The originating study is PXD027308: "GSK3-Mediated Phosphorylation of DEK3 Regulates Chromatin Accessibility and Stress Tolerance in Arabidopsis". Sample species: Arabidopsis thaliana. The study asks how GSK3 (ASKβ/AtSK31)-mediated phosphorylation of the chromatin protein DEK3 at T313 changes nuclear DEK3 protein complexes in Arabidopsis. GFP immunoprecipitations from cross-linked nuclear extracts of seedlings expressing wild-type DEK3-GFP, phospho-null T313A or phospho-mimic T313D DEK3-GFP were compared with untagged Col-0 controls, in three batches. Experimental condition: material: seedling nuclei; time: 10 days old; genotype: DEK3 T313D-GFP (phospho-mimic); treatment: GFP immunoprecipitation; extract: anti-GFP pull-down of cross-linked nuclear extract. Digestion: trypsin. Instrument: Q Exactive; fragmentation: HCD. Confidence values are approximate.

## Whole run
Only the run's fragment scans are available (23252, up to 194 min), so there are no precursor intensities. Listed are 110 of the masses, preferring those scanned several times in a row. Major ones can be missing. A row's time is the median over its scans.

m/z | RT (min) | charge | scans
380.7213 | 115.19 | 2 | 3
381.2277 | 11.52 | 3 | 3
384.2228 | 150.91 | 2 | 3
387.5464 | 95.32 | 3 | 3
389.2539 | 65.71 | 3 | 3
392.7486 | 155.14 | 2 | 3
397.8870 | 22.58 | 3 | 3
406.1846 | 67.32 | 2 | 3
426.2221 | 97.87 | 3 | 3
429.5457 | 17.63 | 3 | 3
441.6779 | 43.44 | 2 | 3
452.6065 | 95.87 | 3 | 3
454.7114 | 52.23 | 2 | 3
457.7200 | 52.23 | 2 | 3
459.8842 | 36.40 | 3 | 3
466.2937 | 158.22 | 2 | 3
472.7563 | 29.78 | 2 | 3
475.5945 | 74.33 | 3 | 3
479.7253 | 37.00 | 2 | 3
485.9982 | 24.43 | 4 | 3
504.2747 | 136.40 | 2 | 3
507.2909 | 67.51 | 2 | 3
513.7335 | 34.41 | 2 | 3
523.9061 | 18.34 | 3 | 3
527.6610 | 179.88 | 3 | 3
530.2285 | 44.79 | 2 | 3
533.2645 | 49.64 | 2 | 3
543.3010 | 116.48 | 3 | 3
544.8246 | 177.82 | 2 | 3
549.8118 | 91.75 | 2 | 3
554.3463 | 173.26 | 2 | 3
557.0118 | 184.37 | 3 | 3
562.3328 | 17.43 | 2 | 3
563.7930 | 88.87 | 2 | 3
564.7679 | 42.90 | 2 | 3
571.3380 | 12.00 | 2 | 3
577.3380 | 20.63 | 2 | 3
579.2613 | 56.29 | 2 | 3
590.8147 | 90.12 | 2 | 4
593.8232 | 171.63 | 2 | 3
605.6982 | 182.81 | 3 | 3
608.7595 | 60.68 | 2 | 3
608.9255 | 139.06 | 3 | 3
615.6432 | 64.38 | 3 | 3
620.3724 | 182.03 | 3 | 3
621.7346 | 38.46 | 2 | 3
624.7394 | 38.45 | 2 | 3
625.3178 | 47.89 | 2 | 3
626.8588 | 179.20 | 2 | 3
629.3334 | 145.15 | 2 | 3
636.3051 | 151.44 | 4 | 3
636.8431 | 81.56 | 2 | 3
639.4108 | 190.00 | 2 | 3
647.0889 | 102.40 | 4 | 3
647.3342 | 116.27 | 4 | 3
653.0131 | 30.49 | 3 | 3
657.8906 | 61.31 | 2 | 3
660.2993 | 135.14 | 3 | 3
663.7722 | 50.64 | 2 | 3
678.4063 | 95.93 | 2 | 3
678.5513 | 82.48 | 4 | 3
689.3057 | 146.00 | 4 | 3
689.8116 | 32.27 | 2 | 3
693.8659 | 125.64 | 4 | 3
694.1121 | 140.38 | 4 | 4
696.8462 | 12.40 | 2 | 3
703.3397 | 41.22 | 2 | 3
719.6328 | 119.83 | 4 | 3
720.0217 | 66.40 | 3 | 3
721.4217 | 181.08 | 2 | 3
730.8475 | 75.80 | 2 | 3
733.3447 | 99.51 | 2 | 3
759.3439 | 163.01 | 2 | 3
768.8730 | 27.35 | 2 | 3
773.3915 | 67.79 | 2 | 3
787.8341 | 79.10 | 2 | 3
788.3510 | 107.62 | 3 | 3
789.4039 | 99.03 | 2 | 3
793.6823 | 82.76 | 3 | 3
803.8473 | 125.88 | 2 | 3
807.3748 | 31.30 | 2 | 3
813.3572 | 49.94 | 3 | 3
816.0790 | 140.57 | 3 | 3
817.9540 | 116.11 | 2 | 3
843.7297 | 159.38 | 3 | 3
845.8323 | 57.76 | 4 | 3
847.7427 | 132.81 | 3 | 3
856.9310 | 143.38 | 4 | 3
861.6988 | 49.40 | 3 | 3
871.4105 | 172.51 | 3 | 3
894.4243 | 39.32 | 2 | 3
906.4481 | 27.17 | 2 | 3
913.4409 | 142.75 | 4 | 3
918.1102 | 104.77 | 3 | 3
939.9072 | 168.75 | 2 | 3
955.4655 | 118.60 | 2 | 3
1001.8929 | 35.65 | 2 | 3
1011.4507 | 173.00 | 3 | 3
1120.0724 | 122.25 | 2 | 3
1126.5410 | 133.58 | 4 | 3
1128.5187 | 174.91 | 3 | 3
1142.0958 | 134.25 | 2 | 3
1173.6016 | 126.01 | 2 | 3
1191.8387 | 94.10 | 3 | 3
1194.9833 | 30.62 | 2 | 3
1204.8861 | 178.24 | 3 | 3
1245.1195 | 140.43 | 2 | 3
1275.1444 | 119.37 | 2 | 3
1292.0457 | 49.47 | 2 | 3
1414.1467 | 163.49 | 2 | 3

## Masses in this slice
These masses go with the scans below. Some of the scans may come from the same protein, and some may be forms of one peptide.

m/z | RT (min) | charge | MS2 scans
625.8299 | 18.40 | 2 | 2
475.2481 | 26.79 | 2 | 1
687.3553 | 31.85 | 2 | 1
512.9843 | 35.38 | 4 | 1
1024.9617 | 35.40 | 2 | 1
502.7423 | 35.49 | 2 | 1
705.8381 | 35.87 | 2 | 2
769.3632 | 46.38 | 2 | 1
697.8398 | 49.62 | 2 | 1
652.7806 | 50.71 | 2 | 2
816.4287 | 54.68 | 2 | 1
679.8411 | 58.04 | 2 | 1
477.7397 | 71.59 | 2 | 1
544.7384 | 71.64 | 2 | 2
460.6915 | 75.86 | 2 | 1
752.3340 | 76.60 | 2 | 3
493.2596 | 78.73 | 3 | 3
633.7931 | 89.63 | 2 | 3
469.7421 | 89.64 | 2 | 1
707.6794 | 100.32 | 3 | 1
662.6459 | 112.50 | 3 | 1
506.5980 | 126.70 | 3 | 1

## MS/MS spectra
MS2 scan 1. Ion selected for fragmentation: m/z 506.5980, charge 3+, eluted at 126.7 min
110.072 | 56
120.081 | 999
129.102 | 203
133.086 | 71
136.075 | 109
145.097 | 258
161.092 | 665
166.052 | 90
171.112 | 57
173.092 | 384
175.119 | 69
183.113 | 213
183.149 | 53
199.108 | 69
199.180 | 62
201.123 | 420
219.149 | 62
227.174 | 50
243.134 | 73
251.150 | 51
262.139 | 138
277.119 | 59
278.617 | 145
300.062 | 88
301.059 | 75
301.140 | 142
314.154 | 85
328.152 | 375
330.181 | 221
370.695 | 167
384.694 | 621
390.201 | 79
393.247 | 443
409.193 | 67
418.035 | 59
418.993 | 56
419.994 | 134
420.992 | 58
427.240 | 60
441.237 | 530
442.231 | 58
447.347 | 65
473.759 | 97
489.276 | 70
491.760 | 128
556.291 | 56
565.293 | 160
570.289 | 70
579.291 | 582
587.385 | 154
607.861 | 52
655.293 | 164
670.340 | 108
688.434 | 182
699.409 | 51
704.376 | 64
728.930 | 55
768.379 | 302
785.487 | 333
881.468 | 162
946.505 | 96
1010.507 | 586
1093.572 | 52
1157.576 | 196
Ions assigned: [(110.072, "Imm-H"), (120.081, "Imm-F"), (145.097, "int(TA-CO)"), (161.092, "y2"), (173.092, "int(TA)"), (183.113, "int(VT-H2O)"), (199.180, "int(LL-CO)"), (201.123, "int(VT)"), (227.174, "int(LL)"), (243.134, "int(LE)"), (262.139, "y3"), (277.119, "int(EF)"), (278.617, "b4^2"), (328.152, "b5^2"), (384.694, "b6^2"), (390.201, "int(LEF)"), (409.193, "b3"), (441.237, "b7^2"), (570.289, "b9-H2O^2"), (579.291, "b9^2"), (655.293, "b5"), (670.340, "b11-H2O^2"), (768.379, "b6"), (881.468, "b7"), (946.505, "b8-CH4SO"), (1010.507, "b8"), (1093.572, "b9-CH4SO"), (1157.576, "b9")]
First choice: RDHM[Oxidation]VLLEFVTAA (confidence 99%)
Protein: Green fluorescent protein (GFP, P42212, Aequorea victoria)

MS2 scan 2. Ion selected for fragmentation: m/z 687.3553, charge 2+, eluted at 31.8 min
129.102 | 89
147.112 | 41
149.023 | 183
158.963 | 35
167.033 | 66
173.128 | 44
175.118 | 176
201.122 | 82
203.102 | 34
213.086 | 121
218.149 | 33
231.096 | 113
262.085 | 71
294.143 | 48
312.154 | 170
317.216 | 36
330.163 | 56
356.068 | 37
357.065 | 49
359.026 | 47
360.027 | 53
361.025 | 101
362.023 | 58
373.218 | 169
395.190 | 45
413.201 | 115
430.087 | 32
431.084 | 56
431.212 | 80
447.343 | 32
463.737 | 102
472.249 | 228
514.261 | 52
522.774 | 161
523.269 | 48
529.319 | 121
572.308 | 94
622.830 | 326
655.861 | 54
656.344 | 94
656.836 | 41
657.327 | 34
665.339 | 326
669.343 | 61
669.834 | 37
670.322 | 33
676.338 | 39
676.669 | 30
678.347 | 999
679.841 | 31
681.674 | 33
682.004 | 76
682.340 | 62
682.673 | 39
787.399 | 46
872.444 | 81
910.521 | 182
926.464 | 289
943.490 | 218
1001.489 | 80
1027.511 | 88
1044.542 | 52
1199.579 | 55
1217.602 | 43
Ions assigned: [(173.128, "int(TV-CO)"), (175.118, "y1"), (201.122, "int(TV)"), (203.102, "a2"), (213.086, "b2-H2O"), (231.096, "b2"), (312.154, "b3-H2O"), (330.163, "b3"), (373.218, "y3"), (413.201, "b4-H2O"), (431.212, "b4"), (463.737, "y8-NH3^2"), (472.249, "y8^2"), (514.261, "y9-NH3^2"), (522.774, "y9^2"), (529.319, "y4"), (572.308, "y10^2"), (622.830, "y11^2"), (678.347, "prec-H2O^2"), (926.464, "y8-NH3"), (943.490, "y8"), (1001.489, "b9"), (1027.511, "y9-NH3"), (1044.542, "y9"), (1199.579, "b11")]
First choice: ETVTPTSERPTR (confidence 99%)
Protein: DEK domain-containing chromatin-associated protein 2 (DEK2, Q84JB7)

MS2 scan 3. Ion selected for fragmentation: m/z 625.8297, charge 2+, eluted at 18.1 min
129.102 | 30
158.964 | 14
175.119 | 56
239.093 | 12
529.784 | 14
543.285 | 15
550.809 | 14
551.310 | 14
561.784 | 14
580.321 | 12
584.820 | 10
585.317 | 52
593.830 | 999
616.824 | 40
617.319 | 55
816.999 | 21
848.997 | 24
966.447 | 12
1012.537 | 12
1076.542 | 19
Ions assigned: [(175.119, "y1"), (529.784, "y9-CH4SO^2"), (543.285, "b4"), (561.784, "y9^2"), (593.830, "prec-CH4SO^2"), (616.824, "prec-H2O^2"), (617.319, "prec-NH3^2"), (966.447, "y8"), (1012.537, "b9-CH4SO"), (1076.542, "b9")]
First choice: KREEM[Oxidation]SSVLR (confidence 90%)
Protein: Large ribosomal subunit protein eL36x (RPL36C, Q9LZ57) (or a close relative)

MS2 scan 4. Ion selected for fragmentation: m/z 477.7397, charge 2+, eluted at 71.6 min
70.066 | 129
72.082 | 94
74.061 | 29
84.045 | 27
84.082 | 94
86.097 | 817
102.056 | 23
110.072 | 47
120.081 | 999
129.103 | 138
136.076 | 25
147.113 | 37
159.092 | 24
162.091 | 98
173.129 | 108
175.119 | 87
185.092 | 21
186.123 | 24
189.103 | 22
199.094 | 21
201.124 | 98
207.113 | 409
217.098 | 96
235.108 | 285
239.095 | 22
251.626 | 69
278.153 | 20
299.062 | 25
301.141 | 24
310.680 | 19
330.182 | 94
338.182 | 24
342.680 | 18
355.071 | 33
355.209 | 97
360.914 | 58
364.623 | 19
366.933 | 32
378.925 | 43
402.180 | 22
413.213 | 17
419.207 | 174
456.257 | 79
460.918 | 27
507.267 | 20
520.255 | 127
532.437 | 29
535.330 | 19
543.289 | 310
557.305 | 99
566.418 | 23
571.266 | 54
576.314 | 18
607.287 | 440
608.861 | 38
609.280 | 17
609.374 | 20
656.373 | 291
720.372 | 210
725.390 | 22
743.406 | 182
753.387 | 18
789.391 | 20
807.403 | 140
Ions assigned: [(70.066, "Imm-P"), (74.061, "Imm-T"), (86.097, "Imm-L/I"), (120.081, "Imm-F"), (173.129, "int(SL-CO)"), (175.119, "y1"), (201.124, "int(SL)"), (207.113, "a2"), (217.098, "b2-H2O"), (235.108, "b2"), (251.626, "y4-H2O^2"), (330.182, "b3-H2O"), (355.209, "y3-CH4SO"), (402.180, "y3-NH3"), (419.207, "y3"), (456.257, "y4-CH4SO"), (520.255, "y4"), (543.289, "y5-CH4SO"), (607.287, "y5"), (656.373, "y6-CH4SO"), (720.372, "y6"), (743.406, "y7-CH4SO"), (789.391, "y7-H2O"), (807.403, "y7")]
First choice: FSLSTPM[Oxidation]R (confidence 99%)
Protein: DEK domain-containing chromatin-associated protein 2 (DEK2, Q84JB7)

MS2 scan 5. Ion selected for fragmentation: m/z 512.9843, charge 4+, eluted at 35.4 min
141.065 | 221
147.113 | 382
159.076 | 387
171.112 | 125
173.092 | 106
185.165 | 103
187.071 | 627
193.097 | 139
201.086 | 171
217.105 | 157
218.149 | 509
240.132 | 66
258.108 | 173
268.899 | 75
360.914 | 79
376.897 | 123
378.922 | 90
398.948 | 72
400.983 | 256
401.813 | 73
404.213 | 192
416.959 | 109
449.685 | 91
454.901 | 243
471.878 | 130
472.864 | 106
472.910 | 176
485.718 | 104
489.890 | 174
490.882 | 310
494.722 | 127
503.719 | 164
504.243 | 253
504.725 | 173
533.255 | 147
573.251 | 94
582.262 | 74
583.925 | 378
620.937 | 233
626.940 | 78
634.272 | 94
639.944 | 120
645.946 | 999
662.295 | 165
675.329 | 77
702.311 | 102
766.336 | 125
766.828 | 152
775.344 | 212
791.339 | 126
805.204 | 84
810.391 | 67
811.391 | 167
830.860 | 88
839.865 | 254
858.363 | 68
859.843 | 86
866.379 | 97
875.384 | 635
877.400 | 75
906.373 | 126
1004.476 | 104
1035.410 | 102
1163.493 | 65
Ions assigned: [(147.113, "y1"), (159.076, "int(GE-CO)"), (171.112, "b2"), (173.092, "int(EA-CO)"), (187.071, "int(GE)"), (201.086, "int(EA)"), (218.149, "y2"), (258.108, "int(GEA)"), (404.213, "y4"), (533.255, "y5"), (573.251, "y10-H2O^2"), (583.925, "y15^3"), (626.940, "y16^3"), (645.946, "y17^3"), (662.295, "y6"), (702.311, "y12-NH3^2"), (766.336, "y13-H2O^2"), (766.828, "y13-NH3^2"), (775.344, "y13^2"), (791.339, "y7"), (830.860, "y14-H2O^2"), (839.865, "y14^2"), (866.379, "y15-H2O^2"), (875.384, "y15^2"), (906.373, "y8"), (1035.410, "y9"), (1163.493, "y10")]
First choice: IGEAEEEKKEDEEEGEAK (confidence 99%)
Protein: DEK domain-containing chromatin-associated protein 2 (DEK2, Q84JB7)

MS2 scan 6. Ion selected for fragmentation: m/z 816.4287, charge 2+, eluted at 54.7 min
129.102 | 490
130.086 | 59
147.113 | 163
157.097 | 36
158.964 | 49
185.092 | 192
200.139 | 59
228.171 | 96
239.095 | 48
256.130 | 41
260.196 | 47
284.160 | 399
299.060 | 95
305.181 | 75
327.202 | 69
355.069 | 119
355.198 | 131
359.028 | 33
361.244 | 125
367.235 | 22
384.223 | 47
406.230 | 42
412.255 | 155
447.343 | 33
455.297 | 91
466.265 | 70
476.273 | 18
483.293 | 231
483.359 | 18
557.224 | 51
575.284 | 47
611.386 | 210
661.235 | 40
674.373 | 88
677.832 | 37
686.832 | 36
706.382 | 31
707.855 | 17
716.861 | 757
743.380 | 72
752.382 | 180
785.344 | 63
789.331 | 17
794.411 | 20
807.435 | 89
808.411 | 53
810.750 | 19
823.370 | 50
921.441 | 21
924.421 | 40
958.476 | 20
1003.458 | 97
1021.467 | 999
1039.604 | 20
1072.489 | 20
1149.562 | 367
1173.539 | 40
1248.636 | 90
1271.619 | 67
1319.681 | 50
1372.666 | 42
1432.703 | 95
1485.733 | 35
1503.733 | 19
Ions assigned: [(129.102, "y1-H2O"), (130.086, "y1-NH3"), (147.113, "y1"), (157.097, "int(AP[+15.9949]-CO)"), (185.092, "int(AP[+15.9949])"), (200.139, "b2"), (228.171, "int(VK)"), (256.130, "int(AP[+15.9949]A)"), (260.196, "y2"), (284.160, "int(P[+15.9949]AV)"), (327.202, "int(KPT)"), (355.198, "int(AP[+15.9949]AV)"), (361.244, "y3"), (384.223, "b4"), (412.255, "int(P[+15.9949]AVK)"), (455.297, "a5"), (466.265, "b5-NH3"), (476.273, "y4"), (483.293, "b5"), (575.284, "y10^2"), (611.386, "b6"), (661.235, "int(PTC[+45.9877]PTD)"), (674.373, "y6"), (677.832, "b13-H2O^2"), (686.832, "b13^2"), (707.855, "y13-H2O^2"), (716.861, "y13^2"), (743.380, "b14^2"), (752.382, "y14^2"), (807.435, "prec-H2O^2"), (823.370, "y7"), (924.421, "y8"), (958.476, "b9"), (1003.458, "y9-H2O"), (1021.467, "y9"), (1149.562, "y10"), (1248.636, "y11"), (1271.619, "b12"), (1319.681, "y12"), (1372.666, "b13"), (1432.703, "y13"), (1485.733, "b14"), (1503.733, "y14")]
First choice: KAP[+15.9949]AVKPTC[+45.9877]PTDTLK (confidence 40%); else another sequence or form (confidence 60%)
Protein: At2g45180 (At2g45180, Q42044), if the peptide is right

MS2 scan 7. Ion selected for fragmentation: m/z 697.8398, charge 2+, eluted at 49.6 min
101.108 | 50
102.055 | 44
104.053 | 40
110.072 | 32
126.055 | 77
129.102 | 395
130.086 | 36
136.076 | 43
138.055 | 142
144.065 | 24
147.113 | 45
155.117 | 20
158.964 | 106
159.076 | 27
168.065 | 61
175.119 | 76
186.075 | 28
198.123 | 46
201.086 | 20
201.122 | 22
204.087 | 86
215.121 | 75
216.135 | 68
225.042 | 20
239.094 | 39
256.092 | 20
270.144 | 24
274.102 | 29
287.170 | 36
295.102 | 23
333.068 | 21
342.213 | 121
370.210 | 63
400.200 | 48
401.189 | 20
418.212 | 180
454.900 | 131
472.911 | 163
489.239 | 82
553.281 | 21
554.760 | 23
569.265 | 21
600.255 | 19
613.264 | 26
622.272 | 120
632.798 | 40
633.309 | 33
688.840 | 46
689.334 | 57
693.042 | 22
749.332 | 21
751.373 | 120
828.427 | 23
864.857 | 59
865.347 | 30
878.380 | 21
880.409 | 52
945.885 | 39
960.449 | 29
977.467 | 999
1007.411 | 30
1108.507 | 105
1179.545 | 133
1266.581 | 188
Ions assigned: [(101.108, "a1"), (102.055, "Imm-E"), (104.053, "Imm-M"), (136.076, "Imm-Y"), (159.076, "int(SA)"), (175.119, "y1"), (198.123, "b2-H2O"), (216.135, "b2"), (270.144, "b3-NH3"), (287.170, "b3"), (400.200, "b4-H2O"), (401.189, "b4-NH3"), (418.212, "b4"), (489.239, "y8^2"), (554.760, "y9^2"), (688.840, "prec-H2O^2"), (689.334, "prec-NH3^2"), (751.373, "y6"), (880.409, "y7"), (960.449, "y8-NH3"), (977.467, "y8"), (1108.507, "y9"), (1179.545, "y10"), (1266.581, "y11")]
First choice: KSAMPEGYVQER (confidence 99%)
Protein: Green fluorescent protein (GFP, P42212, Aequorea victoria)

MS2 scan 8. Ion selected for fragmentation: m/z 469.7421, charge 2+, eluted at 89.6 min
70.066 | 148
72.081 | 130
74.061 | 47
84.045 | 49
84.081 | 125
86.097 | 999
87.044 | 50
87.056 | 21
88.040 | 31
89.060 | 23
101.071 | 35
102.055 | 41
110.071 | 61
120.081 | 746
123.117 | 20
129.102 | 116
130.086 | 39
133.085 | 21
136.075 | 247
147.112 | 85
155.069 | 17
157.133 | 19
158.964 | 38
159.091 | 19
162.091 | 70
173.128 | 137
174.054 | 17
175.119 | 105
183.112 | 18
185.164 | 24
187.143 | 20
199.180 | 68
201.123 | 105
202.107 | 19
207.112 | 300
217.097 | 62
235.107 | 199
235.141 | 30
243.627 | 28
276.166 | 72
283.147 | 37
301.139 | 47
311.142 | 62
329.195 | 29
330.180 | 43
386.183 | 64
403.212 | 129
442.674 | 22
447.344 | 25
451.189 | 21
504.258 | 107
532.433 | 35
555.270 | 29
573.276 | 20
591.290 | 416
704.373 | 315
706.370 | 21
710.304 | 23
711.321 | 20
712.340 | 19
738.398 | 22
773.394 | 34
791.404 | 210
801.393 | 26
Against scan 4, the neutral mass is about 16.00 Da lighter. Shared peaks include scan 4's b2 and y1. Shifted by that mass: scan 4's y3 to 403.212, y4 to 504.258, y5 to 591.290, y6 to 704.373, y7 to 791.404.
Ions assigned: [(70.066, "Imm-P"), (74.061, "Imm-T"), (86.097, "Imm-L/I"), (120.081, "Imm-F"), (173.128, "int(SL-CO)"), (175.119, "y1"), (183.112, "int(SL-H2O)"), (201.123, "int(SL)"), (207.112, "a2"), (217.097, "b2-H2O"), (235.107, "b2"), (243.627, "y4-H2O^2"), (330.180, "b3-H2O"), (386.183, "y3-NH3"), (403.212, "y3"), (504.258, "y4"), (573.276, "y5-H2O"), (591.290, "y5"), (704.373, "y6"), (773.394, "y7-H2O"), (791.404, "y7")]
First choice: FSLSTPMR (confidence 99%)
Protein: DEK domain-containing chromatin-associated protein 2 (DEK2, Q84JB7)

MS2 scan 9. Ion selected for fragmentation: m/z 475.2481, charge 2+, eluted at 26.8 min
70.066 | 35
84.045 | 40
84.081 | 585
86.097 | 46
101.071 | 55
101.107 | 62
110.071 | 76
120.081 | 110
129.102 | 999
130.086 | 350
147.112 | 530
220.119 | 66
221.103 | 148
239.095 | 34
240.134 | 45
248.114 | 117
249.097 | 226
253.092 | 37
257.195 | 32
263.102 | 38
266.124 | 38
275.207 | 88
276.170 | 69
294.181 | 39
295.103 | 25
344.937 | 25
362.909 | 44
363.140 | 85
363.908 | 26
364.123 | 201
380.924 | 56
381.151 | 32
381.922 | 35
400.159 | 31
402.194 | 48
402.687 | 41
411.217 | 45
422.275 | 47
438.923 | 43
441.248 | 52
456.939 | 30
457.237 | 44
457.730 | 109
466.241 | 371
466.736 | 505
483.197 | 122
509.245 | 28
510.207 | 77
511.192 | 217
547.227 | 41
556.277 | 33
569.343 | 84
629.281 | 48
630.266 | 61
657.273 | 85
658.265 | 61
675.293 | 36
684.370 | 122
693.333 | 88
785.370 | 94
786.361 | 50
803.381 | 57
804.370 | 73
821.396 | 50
Ions assigned: [(84.045, "Imm-Q-NH3"), (84.081, "Imm-K-NH3"), (101.071, "Imm-Q"), (101.107, "a1"), (110.071, "Imm-H"), (120.081, "Imm-F"), (129.102, "y1-H2O"), (130.086, "y1-NH3"), (147.112, "y1"), (240.134, "b2-NH3"), (276.170, "y2-H2O"), (294.181, "y2"), (381.151, "int(QHD)"), (400.159, "int(HDF)"), (402.194, "b6^2"), (402.687, "y6-NH3^2"), (441.248, "y3"), (466.241, "prec-H2O^2"), (466.736, "prec-NH3^2"), (509.245, "b4"), (547.227, "int(HDFF)"), (556.277, "y4"), (693.333, "y5"), (785.370, "b6-H2O"), (786.361, "b6-NH3"), (803.381, "b6"), (804.370, "y6-NH3"), (821.396, "y6")]
First choice: KQHDFFK (confidence 99%)
Protein: Green fluorescent protein (GFP, P42212, Aequorea victoria)

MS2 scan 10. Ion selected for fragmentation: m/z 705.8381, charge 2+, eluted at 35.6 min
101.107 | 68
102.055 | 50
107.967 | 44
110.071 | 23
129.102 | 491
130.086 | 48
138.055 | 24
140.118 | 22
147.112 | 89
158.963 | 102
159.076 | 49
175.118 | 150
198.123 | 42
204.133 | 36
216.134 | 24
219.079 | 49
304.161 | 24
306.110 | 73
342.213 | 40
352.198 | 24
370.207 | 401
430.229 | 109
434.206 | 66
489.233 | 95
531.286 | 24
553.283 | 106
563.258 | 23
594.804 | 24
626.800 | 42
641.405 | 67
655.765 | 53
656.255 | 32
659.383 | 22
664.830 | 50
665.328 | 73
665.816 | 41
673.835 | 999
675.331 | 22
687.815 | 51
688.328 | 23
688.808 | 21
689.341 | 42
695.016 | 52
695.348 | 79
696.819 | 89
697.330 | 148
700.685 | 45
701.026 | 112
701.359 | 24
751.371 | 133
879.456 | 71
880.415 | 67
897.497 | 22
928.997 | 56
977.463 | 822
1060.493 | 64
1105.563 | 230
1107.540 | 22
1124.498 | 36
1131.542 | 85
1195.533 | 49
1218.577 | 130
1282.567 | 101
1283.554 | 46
Relative to scan 7, this peptide measures about 16.00 Da heavier. Recurring here: scan 7's b2, y1, y6, y7, y8 and y8^2. Shifted by that mass: that scan's b4 to 434.206, y9 to 1124.498, y10 to 1195.533, y11 to 1282.567.
Ions assigned: [(101.107, "a1"), (102.055, "Imm-E"), (175.118, "y1"), (198.123, "b2-H2O"), (216.134, "b2"), (304.161, "y2"), (306.110, "int(SAM[Oxidation])"), (370.207, "b4-CH4SO"), (434.206, "b4"), (489.233, "y8^2"), (531.286, "y4"), (673.835, "prec-CH4SO^2"), (751.371, "y6"), (880.415, "y7"), (977.463, "y8"), (1124.498, "y9"), (1131.542, "y10-CH4SO"), (1195.533, "y10"), (1218.577, "y11-CH4SO"), (1282.567, "y11")]
First choice: KSAM[Oxidation]PEGYVQER (confidence 99%)
Protein: Green fluorescent protein (GFP, P42212, Aequorea victoria)

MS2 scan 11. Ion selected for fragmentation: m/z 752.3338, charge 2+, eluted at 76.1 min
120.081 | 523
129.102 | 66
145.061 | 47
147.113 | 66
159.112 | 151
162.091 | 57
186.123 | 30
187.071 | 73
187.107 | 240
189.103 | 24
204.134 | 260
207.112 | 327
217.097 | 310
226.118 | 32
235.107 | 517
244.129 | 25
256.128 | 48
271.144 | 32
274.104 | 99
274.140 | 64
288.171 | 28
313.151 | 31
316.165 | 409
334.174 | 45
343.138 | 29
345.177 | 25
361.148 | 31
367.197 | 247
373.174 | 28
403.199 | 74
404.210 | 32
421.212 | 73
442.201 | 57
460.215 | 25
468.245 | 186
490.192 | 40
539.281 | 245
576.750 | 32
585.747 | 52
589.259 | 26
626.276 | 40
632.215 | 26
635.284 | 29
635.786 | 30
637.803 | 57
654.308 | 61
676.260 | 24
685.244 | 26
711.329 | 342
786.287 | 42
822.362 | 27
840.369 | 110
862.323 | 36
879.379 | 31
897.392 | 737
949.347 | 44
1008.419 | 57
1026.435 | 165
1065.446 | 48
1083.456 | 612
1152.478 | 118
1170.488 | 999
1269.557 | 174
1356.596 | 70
Ions assigned: [(120.081, "Imm-F"), (129.102, "y1-H2O"), (145.061, "int(SG)"), (147.113, "y1"), (186.123, "y2-H2O"), (187.071, "int(GE)"), (187.107, "y2-NH3"), (204.134, "y2"), (207.112, "a2"), (217.097, "b2-H2O"), (226.118, "int(VSG-H2O)"), (235.107, "b2"), (244.129, "int(VSG)"), (256.128, "int(SVS-H2O)"), (274.104, "int(SGE)"), (274.140, "int(SVS)"), (316.165, "b3-H2O"), (334.174, "b3"), (367.197, "y3"), (373.174, "int(VSGE)"), (403.199, "b4-H2O"), (421.212, "b4"), (460.215, "b5-H2O"), (468.245, "y4"), (539.281, "y5"), (585.747, "y12^2"), (589.259, "b6-H2O"), (626.276, "y13-H2O^2"), (635.284, "y13^2"), (635.786, "y13^2 iso1"), (654.308, "y6"), (711.329, "y7"), (822.362, "y8-H2O"), (840.369, "y8"), (879.379, "y9-H2O"), (897.392, "y9"), (1008.419, "y10-H2O"), (1026.435, "y10"), (1065.446, "y11-H2O"), (1083.456, "y11"), (1152.478, "y12-H2O"), (1170.488, "y12"), (1269.557, "y13"), (1356.596, "y14")]
First choice: FSVSGEGEGDATYGK (confidence 99%)
Protein: Green fluorescent protein (GFP, P42212, Aequorea victoria)

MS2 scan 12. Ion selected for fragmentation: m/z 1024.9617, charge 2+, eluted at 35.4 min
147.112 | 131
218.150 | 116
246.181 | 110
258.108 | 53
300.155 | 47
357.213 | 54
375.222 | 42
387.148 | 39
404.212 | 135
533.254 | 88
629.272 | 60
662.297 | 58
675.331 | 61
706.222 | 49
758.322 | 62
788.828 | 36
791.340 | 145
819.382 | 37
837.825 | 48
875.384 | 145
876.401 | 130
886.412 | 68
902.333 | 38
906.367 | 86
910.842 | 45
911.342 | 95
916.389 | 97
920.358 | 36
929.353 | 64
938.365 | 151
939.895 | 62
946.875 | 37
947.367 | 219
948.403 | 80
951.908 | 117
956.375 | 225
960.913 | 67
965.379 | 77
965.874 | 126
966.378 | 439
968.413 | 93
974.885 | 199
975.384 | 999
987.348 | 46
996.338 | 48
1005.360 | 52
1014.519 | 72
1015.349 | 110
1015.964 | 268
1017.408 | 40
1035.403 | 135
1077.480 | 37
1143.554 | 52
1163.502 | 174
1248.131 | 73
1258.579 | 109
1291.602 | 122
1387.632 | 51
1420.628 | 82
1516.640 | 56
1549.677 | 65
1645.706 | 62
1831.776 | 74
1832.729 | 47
The same neutral mass as scan 5, in a different charge state and at about the same time. Shared peaks include that scan's y4, y5, y6, y7, y8, y9, y10 and y15^2.
Ions assigned: [(147.112, "y1"), (218.150, "y2"), (258.108, "int(GEA)"), (300.155, "b3"), (387.148, "int(GEAE)"), (404.212, "y4"), (533.254, "y5"), (629.272, "b6"), (662.297, "y6"), (758.322, "b7"), (791.340, "y7"), (875.384, "y15^2"), (886.412, "b8"), (906.367, "y8"), (916.389, "b16^2"), (939.895, "y16^2"), (951.908, "b17^2"), (968.413, "y17^2"), (1014.519, "b9"), (1015.964, "prec-H2O^2"), (1017.408, "y9-H2O"), (1035.403, "y9"), (1143.554, "b10"), (1163.502, "y10"), (1258.579, "b11"), (1291.602, "y11"), (1387.632, "b12"), (1420.628, "y12"), (1516.640, "b13"), (1549.677, "y13"), (1645.706, "b14"), (1831.776, "b16")]
First choice: IGEAEEEKKEDEEEGEAK (confidence 99%)
Protein: DEK domain-containing chromatin-associated protein 2 (DEK2, Q84JB7)

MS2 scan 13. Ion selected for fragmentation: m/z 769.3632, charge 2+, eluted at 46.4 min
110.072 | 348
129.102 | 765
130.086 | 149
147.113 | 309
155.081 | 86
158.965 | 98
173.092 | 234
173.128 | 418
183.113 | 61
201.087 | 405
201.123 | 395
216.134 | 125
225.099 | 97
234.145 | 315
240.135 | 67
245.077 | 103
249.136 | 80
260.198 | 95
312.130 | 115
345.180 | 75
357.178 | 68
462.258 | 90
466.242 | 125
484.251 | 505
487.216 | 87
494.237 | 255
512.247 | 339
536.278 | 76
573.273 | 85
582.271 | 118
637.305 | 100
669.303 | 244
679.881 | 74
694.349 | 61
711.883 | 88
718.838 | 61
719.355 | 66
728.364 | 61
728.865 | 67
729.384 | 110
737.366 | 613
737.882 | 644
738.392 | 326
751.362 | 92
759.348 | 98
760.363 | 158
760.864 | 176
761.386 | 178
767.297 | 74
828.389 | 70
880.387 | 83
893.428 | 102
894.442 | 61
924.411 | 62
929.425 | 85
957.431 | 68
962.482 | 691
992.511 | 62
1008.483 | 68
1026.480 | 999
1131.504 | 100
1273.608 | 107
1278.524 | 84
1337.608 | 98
Ions assigned: [(110.072, "Imm-H"), (129.102, "y1-H2O"), (130.086, "y1-NH3"), (147.113, "y1"), (173.128, "a2"), (183.113, "b2-H2O"), (201.123, "b2"), (225.099, "int(SH)"), (260.198, "y2"), (312.130, "int(SSH)"), (357.178, "b4-H2O"), (484.251, "a5"), (494.237, "b5-H2O"), (512.247, "b5"), (536.278, "y4"), (573.273, "y9-H2O^2"), (582.271, "y9^2"), (637.305, "y11-CH4SO^2"), (669.303, "y11^2"), (718.838, "y12^2"), (737.366, "prec-CH4SO^2"), (760.363, "prec-H2O^2"), (760.864, "prec-NH3^2"), (828.389, "y6"), (929.425, "y7"), (962.482, "y8-CH4SO"), (1008.483, "y8-H2O"), (1026.480, "y8"), (1131.504, "b10"), (1273.608, "y11-CH4SO"), (1278.524, "b11"), (1337.608, "y11")]
First choice: TVSSHPTYEEM[Oxidation]IK (confidence 99%)
Protein: Histone H1.1 (At1g06760, P26568)

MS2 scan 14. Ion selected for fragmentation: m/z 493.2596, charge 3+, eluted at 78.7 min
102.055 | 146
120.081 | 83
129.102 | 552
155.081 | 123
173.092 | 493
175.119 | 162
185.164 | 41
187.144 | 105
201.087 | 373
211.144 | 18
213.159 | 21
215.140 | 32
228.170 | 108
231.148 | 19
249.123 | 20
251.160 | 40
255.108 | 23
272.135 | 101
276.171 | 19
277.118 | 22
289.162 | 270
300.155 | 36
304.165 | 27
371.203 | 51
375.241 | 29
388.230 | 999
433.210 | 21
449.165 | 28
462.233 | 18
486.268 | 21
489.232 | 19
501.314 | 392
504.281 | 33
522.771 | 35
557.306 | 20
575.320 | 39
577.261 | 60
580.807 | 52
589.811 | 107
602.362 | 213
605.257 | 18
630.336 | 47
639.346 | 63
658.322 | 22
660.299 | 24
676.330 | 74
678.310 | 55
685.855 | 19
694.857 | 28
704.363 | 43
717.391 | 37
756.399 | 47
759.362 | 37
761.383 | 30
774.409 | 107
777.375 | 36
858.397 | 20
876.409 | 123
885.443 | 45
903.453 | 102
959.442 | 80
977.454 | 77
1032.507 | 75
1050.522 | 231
Ions assigned: [(102.055, "Imm-E"), (120.081, "Imm-F"), (173.092, "a2"), (175.119, "y1"), (185.164, "int(LV-CO)"), (187.144, "int(TL-CO)"), (201.087, "b2"), (213.159, "int(LV)"), (215.140, "int(TL)"), (228.170, "int(VK)"), (249.123, "int(FE-CO)"), (251.160, "y4^2"), (272.135, "y2-NH3"), (276.171, "int(KF)"), (277.118, "int(FE)"), (289.162, "y2"), (300.155, "b3"), (371.203, "y3-NH3"), (375.241, "int(VKF)"), (388.230, "y3"), (449.165, "int(FEGD)"), (462.233, "int(KFEG)"), (489.232, "b9^2"), (501.314, "y4"), (504.281, "int(EVKF)"), (557.306, "b5-H2O"), (575.320, "b5"), (580.807, "y10-H2O^2"), (589.811, "y10^2"), (602.362, "y5"), (630.336, "y11-H2O^2"), (639.346, "y11^2"), (694.857, "y12-H2O^2"), (704.363, "b6"), (717.391, "y6"), (756.399, "y7-H2O"), (761.383, "b7"), (774.409, "y7"), (858.397, "b8-H2O"), (876.409, "b8"), (885.443, "y8-H2O"), (903.453, "y8"), (959.442, "b9-H2O"), (977.454, "b9"), (1032.507, "y9-H2O"), (1050.522, "y9")]
First choice: AEVKFEGDTLVNR (confidence 99%)
Protein: Green fluorescent protein (GFP, P42212, Aequorea victoria)

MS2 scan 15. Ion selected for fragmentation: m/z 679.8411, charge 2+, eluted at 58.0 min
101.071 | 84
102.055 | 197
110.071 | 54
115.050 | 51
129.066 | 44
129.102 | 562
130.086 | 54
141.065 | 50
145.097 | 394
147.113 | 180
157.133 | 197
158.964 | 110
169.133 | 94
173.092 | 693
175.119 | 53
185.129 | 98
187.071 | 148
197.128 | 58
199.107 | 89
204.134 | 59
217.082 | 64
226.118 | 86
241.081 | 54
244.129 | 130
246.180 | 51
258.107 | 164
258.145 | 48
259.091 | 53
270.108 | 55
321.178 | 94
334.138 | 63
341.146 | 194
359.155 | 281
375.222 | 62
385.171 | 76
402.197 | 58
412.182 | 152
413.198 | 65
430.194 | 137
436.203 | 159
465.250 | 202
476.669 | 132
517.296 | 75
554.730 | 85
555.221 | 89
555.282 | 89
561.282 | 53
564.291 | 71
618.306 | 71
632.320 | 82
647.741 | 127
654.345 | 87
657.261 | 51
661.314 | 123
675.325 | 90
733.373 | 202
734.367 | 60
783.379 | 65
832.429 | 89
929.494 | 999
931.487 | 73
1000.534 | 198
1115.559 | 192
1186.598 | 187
Ions assigned: [(102.055, "Imm-E"), (129.102, "y1-H2O"), (130.086, "y1-NH3"), (145.097, "a2"), (147.113, "y1"), (169.133, "int(PV-CO)"), (173.092, "b2"), (187.071, "int(AD)"), (197.128, "int(PV)"), (217.082, "int(TD)"), (226.118, "b3-H2O"), (244.129, "b3"), (258.107, "int(AAD)"), (258.145, "y2-H2O"), (341.146, "b4-H2O"), (359.155, "b4"), (375.222, "y3"), (402.197, "a5"), (412.182, "b5-H2O"), (430.194, "b5"), (465.250, "y9^2"), (517.296, "y5"), (632.320, "y6"), (733.373, "y7"), (832.429, "y8"), (929.494, "y9"), (1000.534, "y10"), (1115.559, "y11"), (1186.598, "y12")]
First choice: TAADAPVTDAAVEK (confidence 99%)
Protein: Histone H1.1 (At1g06760, P26568)

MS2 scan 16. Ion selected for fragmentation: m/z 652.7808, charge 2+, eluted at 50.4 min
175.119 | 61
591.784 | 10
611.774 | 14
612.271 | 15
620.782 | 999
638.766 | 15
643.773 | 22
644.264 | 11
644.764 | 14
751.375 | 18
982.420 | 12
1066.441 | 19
Ions assigned: [(175.119, "y1"), (620.782, "prec-CH4SO^2"), (643.773, "prec-H2O^2"), (644.264, "prec-NH3^2"), (644.764, "prec-NH3^2 iso1"), (751.375, "y6"), (982.420, "y8-NH3"), (1066.441, "b10-CH4SO")]
First choice: SAM[Oxidation]PEGYVQER with a sodium ion in place of a proton (+21.982 Da) (unlocalised) (confidence 40%); else another sequence or form (confidence 60%)
Protein: Green fluorescent protein (GFP, P42212, Aequorea victoria), if the peptide is right

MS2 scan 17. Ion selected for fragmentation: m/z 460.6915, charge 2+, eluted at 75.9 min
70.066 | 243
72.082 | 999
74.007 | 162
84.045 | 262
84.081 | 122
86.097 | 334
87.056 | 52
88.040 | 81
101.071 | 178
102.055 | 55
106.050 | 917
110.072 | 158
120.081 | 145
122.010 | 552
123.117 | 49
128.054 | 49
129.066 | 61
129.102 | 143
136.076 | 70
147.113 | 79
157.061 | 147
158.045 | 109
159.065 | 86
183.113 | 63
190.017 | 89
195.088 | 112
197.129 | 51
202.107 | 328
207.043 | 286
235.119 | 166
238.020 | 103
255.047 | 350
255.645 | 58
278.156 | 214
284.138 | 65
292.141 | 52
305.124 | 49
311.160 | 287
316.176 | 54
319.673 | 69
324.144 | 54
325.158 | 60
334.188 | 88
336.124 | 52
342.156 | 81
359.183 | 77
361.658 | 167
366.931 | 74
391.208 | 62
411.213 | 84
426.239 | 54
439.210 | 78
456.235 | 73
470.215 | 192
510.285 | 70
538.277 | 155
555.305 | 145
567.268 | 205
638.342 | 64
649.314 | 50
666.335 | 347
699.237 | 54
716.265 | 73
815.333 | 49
Ions assigned: [(70.066, "Imm-P"), (72.082, "Imm-V"), (84.045, "Imm-Q-NH3"), (88.040, "y1-H2O"), (101.071, "Imm-Q"), (106.050, "y1"), (110.072, "Imm-H"), (120.081, "Imm-F"), (197.129, "b2"), (255.047, "y2"), (292.141, "int(PHG)"), (316.176, "b3-H2O"), (325.158, "b6-NH3^2"), (334.188, "b3"), (342.156, "int(HGF)"), (391.208, "b4"), (439.210, "int(PHGF)"), (470.215, "int(HGFQ)"), (510.285, "a5"), (538.277, "b5"), (567.268, "int(PHGFQ)"), (638.342, "a6"), (649.314, "b6-NH3"), (666.335, "b6"), (716.265, "int(PHGFQC[+45.9877])"), (815.333, "b7")]
First choice: VPHGFQC[+45.9877]S (confidence 90%)
Protein: At2g45180 (At2g45180, Q42044)

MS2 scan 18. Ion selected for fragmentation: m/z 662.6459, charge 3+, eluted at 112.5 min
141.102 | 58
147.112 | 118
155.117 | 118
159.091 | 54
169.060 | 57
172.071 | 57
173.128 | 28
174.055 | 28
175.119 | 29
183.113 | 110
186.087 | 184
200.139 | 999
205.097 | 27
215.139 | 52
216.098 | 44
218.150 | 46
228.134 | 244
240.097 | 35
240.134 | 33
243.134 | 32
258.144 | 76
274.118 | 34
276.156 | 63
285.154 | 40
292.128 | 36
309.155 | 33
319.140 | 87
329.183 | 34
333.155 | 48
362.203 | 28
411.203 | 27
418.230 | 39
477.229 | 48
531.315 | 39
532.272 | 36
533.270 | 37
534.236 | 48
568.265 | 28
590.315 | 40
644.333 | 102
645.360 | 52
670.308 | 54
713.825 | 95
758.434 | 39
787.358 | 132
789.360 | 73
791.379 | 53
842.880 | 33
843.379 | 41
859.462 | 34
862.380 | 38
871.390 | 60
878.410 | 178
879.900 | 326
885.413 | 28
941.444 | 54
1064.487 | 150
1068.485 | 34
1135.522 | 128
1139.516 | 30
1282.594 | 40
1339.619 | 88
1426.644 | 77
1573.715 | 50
Ions assigned: [(147.112, "y1"), (159.091, "Imm-W"), (186.087, "int(GQ)"), (200.139, "a2"), (205.097, "int(GF)"), (228.134, "b2"), (258.144, "y2-H2O"), (274.118, "int(WS)"), (276.156, "y2"), (285.154, "b3"), (292.128, "int(FSG)"), (333.155, "int(GQF)"), (534.236, "y4"), (568.265, "y9^2"), (670.308, "y11^2"), (713.825, "y12^2"), (787.358, "y13^2"), (791.379, "y6"), (842.880, "y14-NH3^2"), (843.379, "y14-NH3^2 iso1"), (871.390, "y15-NH3^2"), (878.410, "y7"), (879.900, "y15^2"), (1064.487, "y8"), (1135.522, "y9"), (1282.594, "y10"), (1339.619, "y11"), (1426.644, "y12"), (1573.715, "y13")]
First choice: NIGQFSGFAWSEKEEEK (confidence 99%)
Protein: DEK domain-containing chromatin-associated protein 2 (DEK2, Q84JB7)

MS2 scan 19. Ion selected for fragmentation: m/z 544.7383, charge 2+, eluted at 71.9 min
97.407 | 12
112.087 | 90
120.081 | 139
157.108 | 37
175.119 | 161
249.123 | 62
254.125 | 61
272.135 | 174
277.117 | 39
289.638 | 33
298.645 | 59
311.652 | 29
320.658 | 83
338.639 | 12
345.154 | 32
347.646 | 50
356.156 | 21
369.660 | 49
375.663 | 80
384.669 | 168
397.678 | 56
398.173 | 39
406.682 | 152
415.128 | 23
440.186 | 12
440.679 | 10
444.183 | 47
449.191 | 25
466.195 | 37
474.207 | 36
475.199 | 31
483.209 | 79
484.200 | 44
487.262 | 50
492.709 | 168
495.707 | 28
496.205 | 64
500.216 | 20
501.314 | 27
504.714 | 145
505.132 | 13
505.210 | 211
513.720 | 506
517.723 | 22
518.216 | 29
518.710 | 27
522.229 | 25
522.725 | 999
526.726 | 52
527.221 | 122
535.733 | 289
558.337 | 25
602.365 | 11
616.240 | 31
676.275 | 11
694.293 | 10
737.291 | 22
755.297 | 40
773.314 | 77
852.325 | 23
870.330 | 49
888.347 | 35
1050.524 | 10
Relative to scan 14, this peptide measures about 389.29 Da lighter. The peaks in common include scan 14's y1, y4 and y5.
Ions assigned: [(112.087, "Imm-R-NH3"), (120.081, "Imm-F"), (157.108, "y1-H2O"), (175.119, "y1"), (249.123, "a2"), (272.135, "y2-NH3"), (277.117, "b2"), (369.660, "y6-NH3^2"), (397.678, "y7-H2O^2"), (398.173, "y7-NH3^2"), (406.682, "y7^2"), (501.314, "y4"), (535.733, "prec-H2O^2"), (602.365, "y5")]
First choice: FEGDTLVNR, carrying a calcium ion in place of two protons (+37.947 Da) at an undetermined site (confidence 90%)
Protein: Green fluorescent protein (GFP, P42212, Aequorea victoria)

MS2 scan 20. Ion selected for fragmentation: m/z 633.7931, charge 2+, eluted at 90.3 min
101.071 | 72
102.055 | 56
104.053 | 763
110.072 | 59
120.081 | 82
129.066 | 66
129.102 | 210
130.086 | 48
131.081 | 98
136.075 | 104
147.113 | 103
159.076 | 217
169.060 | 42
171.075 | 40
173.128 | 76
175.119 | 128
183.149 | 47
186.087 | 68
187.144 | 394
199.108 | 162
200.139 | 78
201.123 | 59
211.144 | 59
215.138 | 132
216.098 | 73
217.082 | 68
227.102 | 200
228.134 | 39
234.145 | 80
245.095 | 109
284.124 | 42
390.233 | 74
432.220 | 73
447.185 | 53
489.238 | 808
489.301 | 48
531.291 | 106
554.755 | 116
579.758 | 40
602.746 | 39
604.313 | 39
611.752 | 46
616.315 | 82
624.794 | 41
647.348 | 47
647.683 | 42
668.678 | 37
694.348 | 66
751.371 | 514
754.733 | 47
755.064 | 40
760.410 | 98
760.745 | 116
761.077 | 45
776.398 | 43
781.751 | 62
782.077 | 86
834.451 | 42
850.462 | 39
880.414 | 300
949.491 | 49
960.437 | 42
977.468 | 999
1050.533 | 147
Against scan 7, the neutral mass is about 128.09 Da lighter. Recurring here: scan 7's y1, y6, y7, y8, y8^2 and y9^2. Moved by the same mass: that scan's b3 to 159.076 (b2 here).
Ions assigned: [(101.071, "Imm-Q"), (102.055, "Imm-E"), (104.053, "Imm-M"), (131.081, "a2"), (136.075, "Imm-Y"), (159.076, "b2"), (175.119, "y1"), (199.108, "int(PE-CO)"), (200.139, "int(VQ-CO)"), (227.102, "int(PE)"), (228.134, "int(VQ)"), (284.124, "int(PEG)"), (432.220, "y3"), (447.185, "int(PEGY)"), (489.238, "y8^2"), (531.291, "y4"), (554.755, "y9^2"), (624.794, "prec-H2O^2"), (694.348, "y5"), (751.371, "y6"), (880.414, "y7"), (960.437, "y8-NH3"), (977.468, "y8")]
First choice: SAMPEGYVQER (confidence 99%)
Protein: Green fluorescent protein (GFP, P42212, Aequorea victoria)

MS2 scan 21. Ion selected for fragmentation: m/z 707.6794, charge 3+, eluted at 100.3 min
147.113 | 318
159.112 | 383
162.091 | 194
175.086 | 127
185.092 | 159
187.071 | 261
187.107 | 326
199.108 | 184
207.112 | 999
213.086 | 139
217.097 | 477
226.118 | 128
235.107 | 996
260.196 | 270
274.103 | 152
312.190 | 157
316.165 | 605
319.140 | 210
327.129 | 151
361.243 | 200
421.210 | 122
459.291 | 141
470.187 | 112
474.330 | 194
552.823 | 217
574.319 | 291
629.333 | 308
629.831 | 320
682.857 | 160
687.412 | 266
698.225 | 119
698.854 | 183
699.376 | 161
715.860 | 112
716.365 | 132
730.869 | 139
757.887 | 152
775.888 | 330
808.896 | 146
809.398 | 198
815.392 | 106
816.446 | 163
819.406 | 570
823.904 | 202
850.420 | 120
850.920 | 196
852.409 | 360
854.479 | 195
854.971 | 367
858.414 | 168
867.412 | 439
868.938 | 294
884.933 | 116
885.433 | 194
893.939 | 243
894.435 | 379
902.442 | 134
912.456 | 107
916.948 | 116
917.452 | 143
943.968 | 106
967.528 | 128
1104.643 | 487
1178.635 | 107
Ions assigned: none made
First choice: no reliable match

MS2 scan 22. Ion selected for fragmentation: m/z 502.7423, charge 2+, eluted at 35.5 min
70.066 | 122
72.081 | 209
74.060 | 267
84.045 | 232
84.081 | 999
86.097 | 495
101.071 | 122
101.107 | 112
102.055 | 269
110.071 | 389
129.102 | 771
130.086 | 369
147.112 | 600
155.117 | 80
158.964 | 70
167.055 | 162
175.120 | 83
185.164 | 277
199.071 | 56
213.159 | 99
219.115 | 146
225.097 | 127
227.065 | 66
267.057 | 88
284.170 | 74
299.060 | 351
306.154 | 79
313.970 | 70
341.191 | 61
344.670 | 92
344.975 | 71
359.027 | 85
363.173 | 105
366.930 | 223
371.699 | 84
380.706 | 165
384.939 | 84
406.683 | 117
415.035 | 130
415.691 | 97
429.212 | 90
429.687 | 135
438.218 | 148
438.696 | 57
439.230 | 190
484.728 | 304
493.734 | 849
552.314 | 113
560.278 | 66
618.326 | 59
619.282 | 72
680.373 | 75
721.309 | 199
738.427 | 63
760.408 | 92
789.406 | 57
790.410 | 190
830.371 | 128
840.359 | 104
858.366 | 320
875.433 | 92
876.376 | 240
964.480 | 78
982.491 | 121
Ions assigned: [(84.045, "Imm-E-H2O"), (84.081, "Imm-K-NH3"), (86.097, "Imm-L/I"), (101.107, "Imm-K"), (102.055, "a1"), (110.071, "Imm-H"), (129.102, "y1-H2O"), (130.086, "y1-NH3"), (147.112, "y1"), (267.057, "b2"), (284.170, "y2"), (341.191, "y3"), (429.212, "y8-H2O^2"), (429.687, "b8^2"), (438.218, "y8^2"), (493.734, "prec-H2O^2"), (721.309, "b7"), (738.427, "y7"), (830.371, "a8"), (840.359, "b8-H2O"), (858.366, "b8"), (875.433, "y8")]
First choice: EDGNILGHK plus a sodium ion in place of a proton (+21.982 Da), site not determined (confidence 60%); else ESFKGDGHK (confidence 30%)
Different peptides fit this precursor.
Protein: Green fluorescent protein (GFP, P42212, Aequorea victoria), if the peptide is right

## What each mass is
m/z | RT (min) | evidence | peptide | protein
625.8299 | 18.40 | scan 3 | KREEM[Oxidation]SSVLR | RPL36C (or a close relative)
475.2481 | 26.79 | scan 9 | KQHDFFK | GFP
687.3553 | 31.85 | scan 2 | ETVTPTSERPTR | DEK2
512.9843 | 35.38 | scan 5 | IGEAEEEKKEDEEEGEAK | DEK2
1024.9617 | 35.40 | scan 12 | IGEAEEEKKEDEEEGEAK | DEK2
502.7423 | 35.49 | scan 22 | EDGNILGHK + a sodium ion in place of a proton (+21.982 Da) (site open) (uncertain) | GFP, if the peptide is right
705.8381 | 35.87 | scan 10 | KSAM[Oxidation]PEGYVQER | GFP
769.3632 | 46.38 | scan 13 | TVSSHPTYEEM[Oxidation]IK | At1g06760
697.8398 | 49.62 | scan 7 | KSAMPEGYVQER | GFP
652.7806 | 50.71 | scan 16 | SAM[Oxidation]PEGYVQER with a sodium ion in place of a proton (+21.982 Da); the site is not settled (only a guess) | GFP, if the peptide is right
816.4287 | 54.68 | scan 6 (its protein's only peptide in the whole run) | KAP[+15.9949]AVKPTC[+45.9877]PTDTLK (only a guess) | At2g45180 (Q42044), if the peptide is right (rests on one peptide)
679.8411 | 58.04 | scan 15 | TAADAPVTDAAVEK | At1g06760
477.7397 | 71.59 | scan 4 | FSLSTPM[Oxidation]R | DEK2
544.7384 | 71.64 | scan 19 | FEGDTLVNR and a calcium ion in place of two protons (+37.947 Da), position not fixed by the fragments | GFP
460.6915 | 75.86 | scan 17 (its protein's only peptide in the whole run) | VPHGFQC[+45.9877]S | At2g45180 (Q42044) (rests on one peptide)
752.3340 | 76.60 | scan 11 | FSVSGEGEGDATYGK | GFP
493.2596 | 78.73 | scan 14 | AEVKFEGDTLVNR | GFP
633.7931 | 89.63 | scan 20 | SAMPEGYVQER | GFP
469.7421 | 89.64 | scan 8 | FSLSTPMR | DEK2
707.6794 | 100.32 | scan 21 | unlabelled | -
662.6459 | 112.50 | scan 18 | NIGQFSGFAWSEKEEEK | DEK2
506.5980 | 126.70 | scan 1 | RDHM[Oxidation]VLLEFVTAA | GFP

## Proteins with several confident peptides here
- Scans 1, 7, 9, 10, 11, 14, 19 and 20: 7 peptides of Green fluorescent protein (GFP, P42212, Aequorea victoria). These scans cover residues 27-41, 79-96, 110-122 and 215-227 of its 238 residues. Scans 16 and 22 may belong here too.
- Scans 2, 4, 5, 8, 12 and 18: 4 peptides of DEK domain-containing chromatin-associated protein 2 (DEK2, Q84JB7). These scans cover residues 41-58, 92-103, 111-118 and 174-190 of its 530 residues.
- Scans 13 and 15: 2 peptides of Histone H1.1 (At1g06760, P26568). These scans cover residues 16-29 and 58-70 of its 274 residues.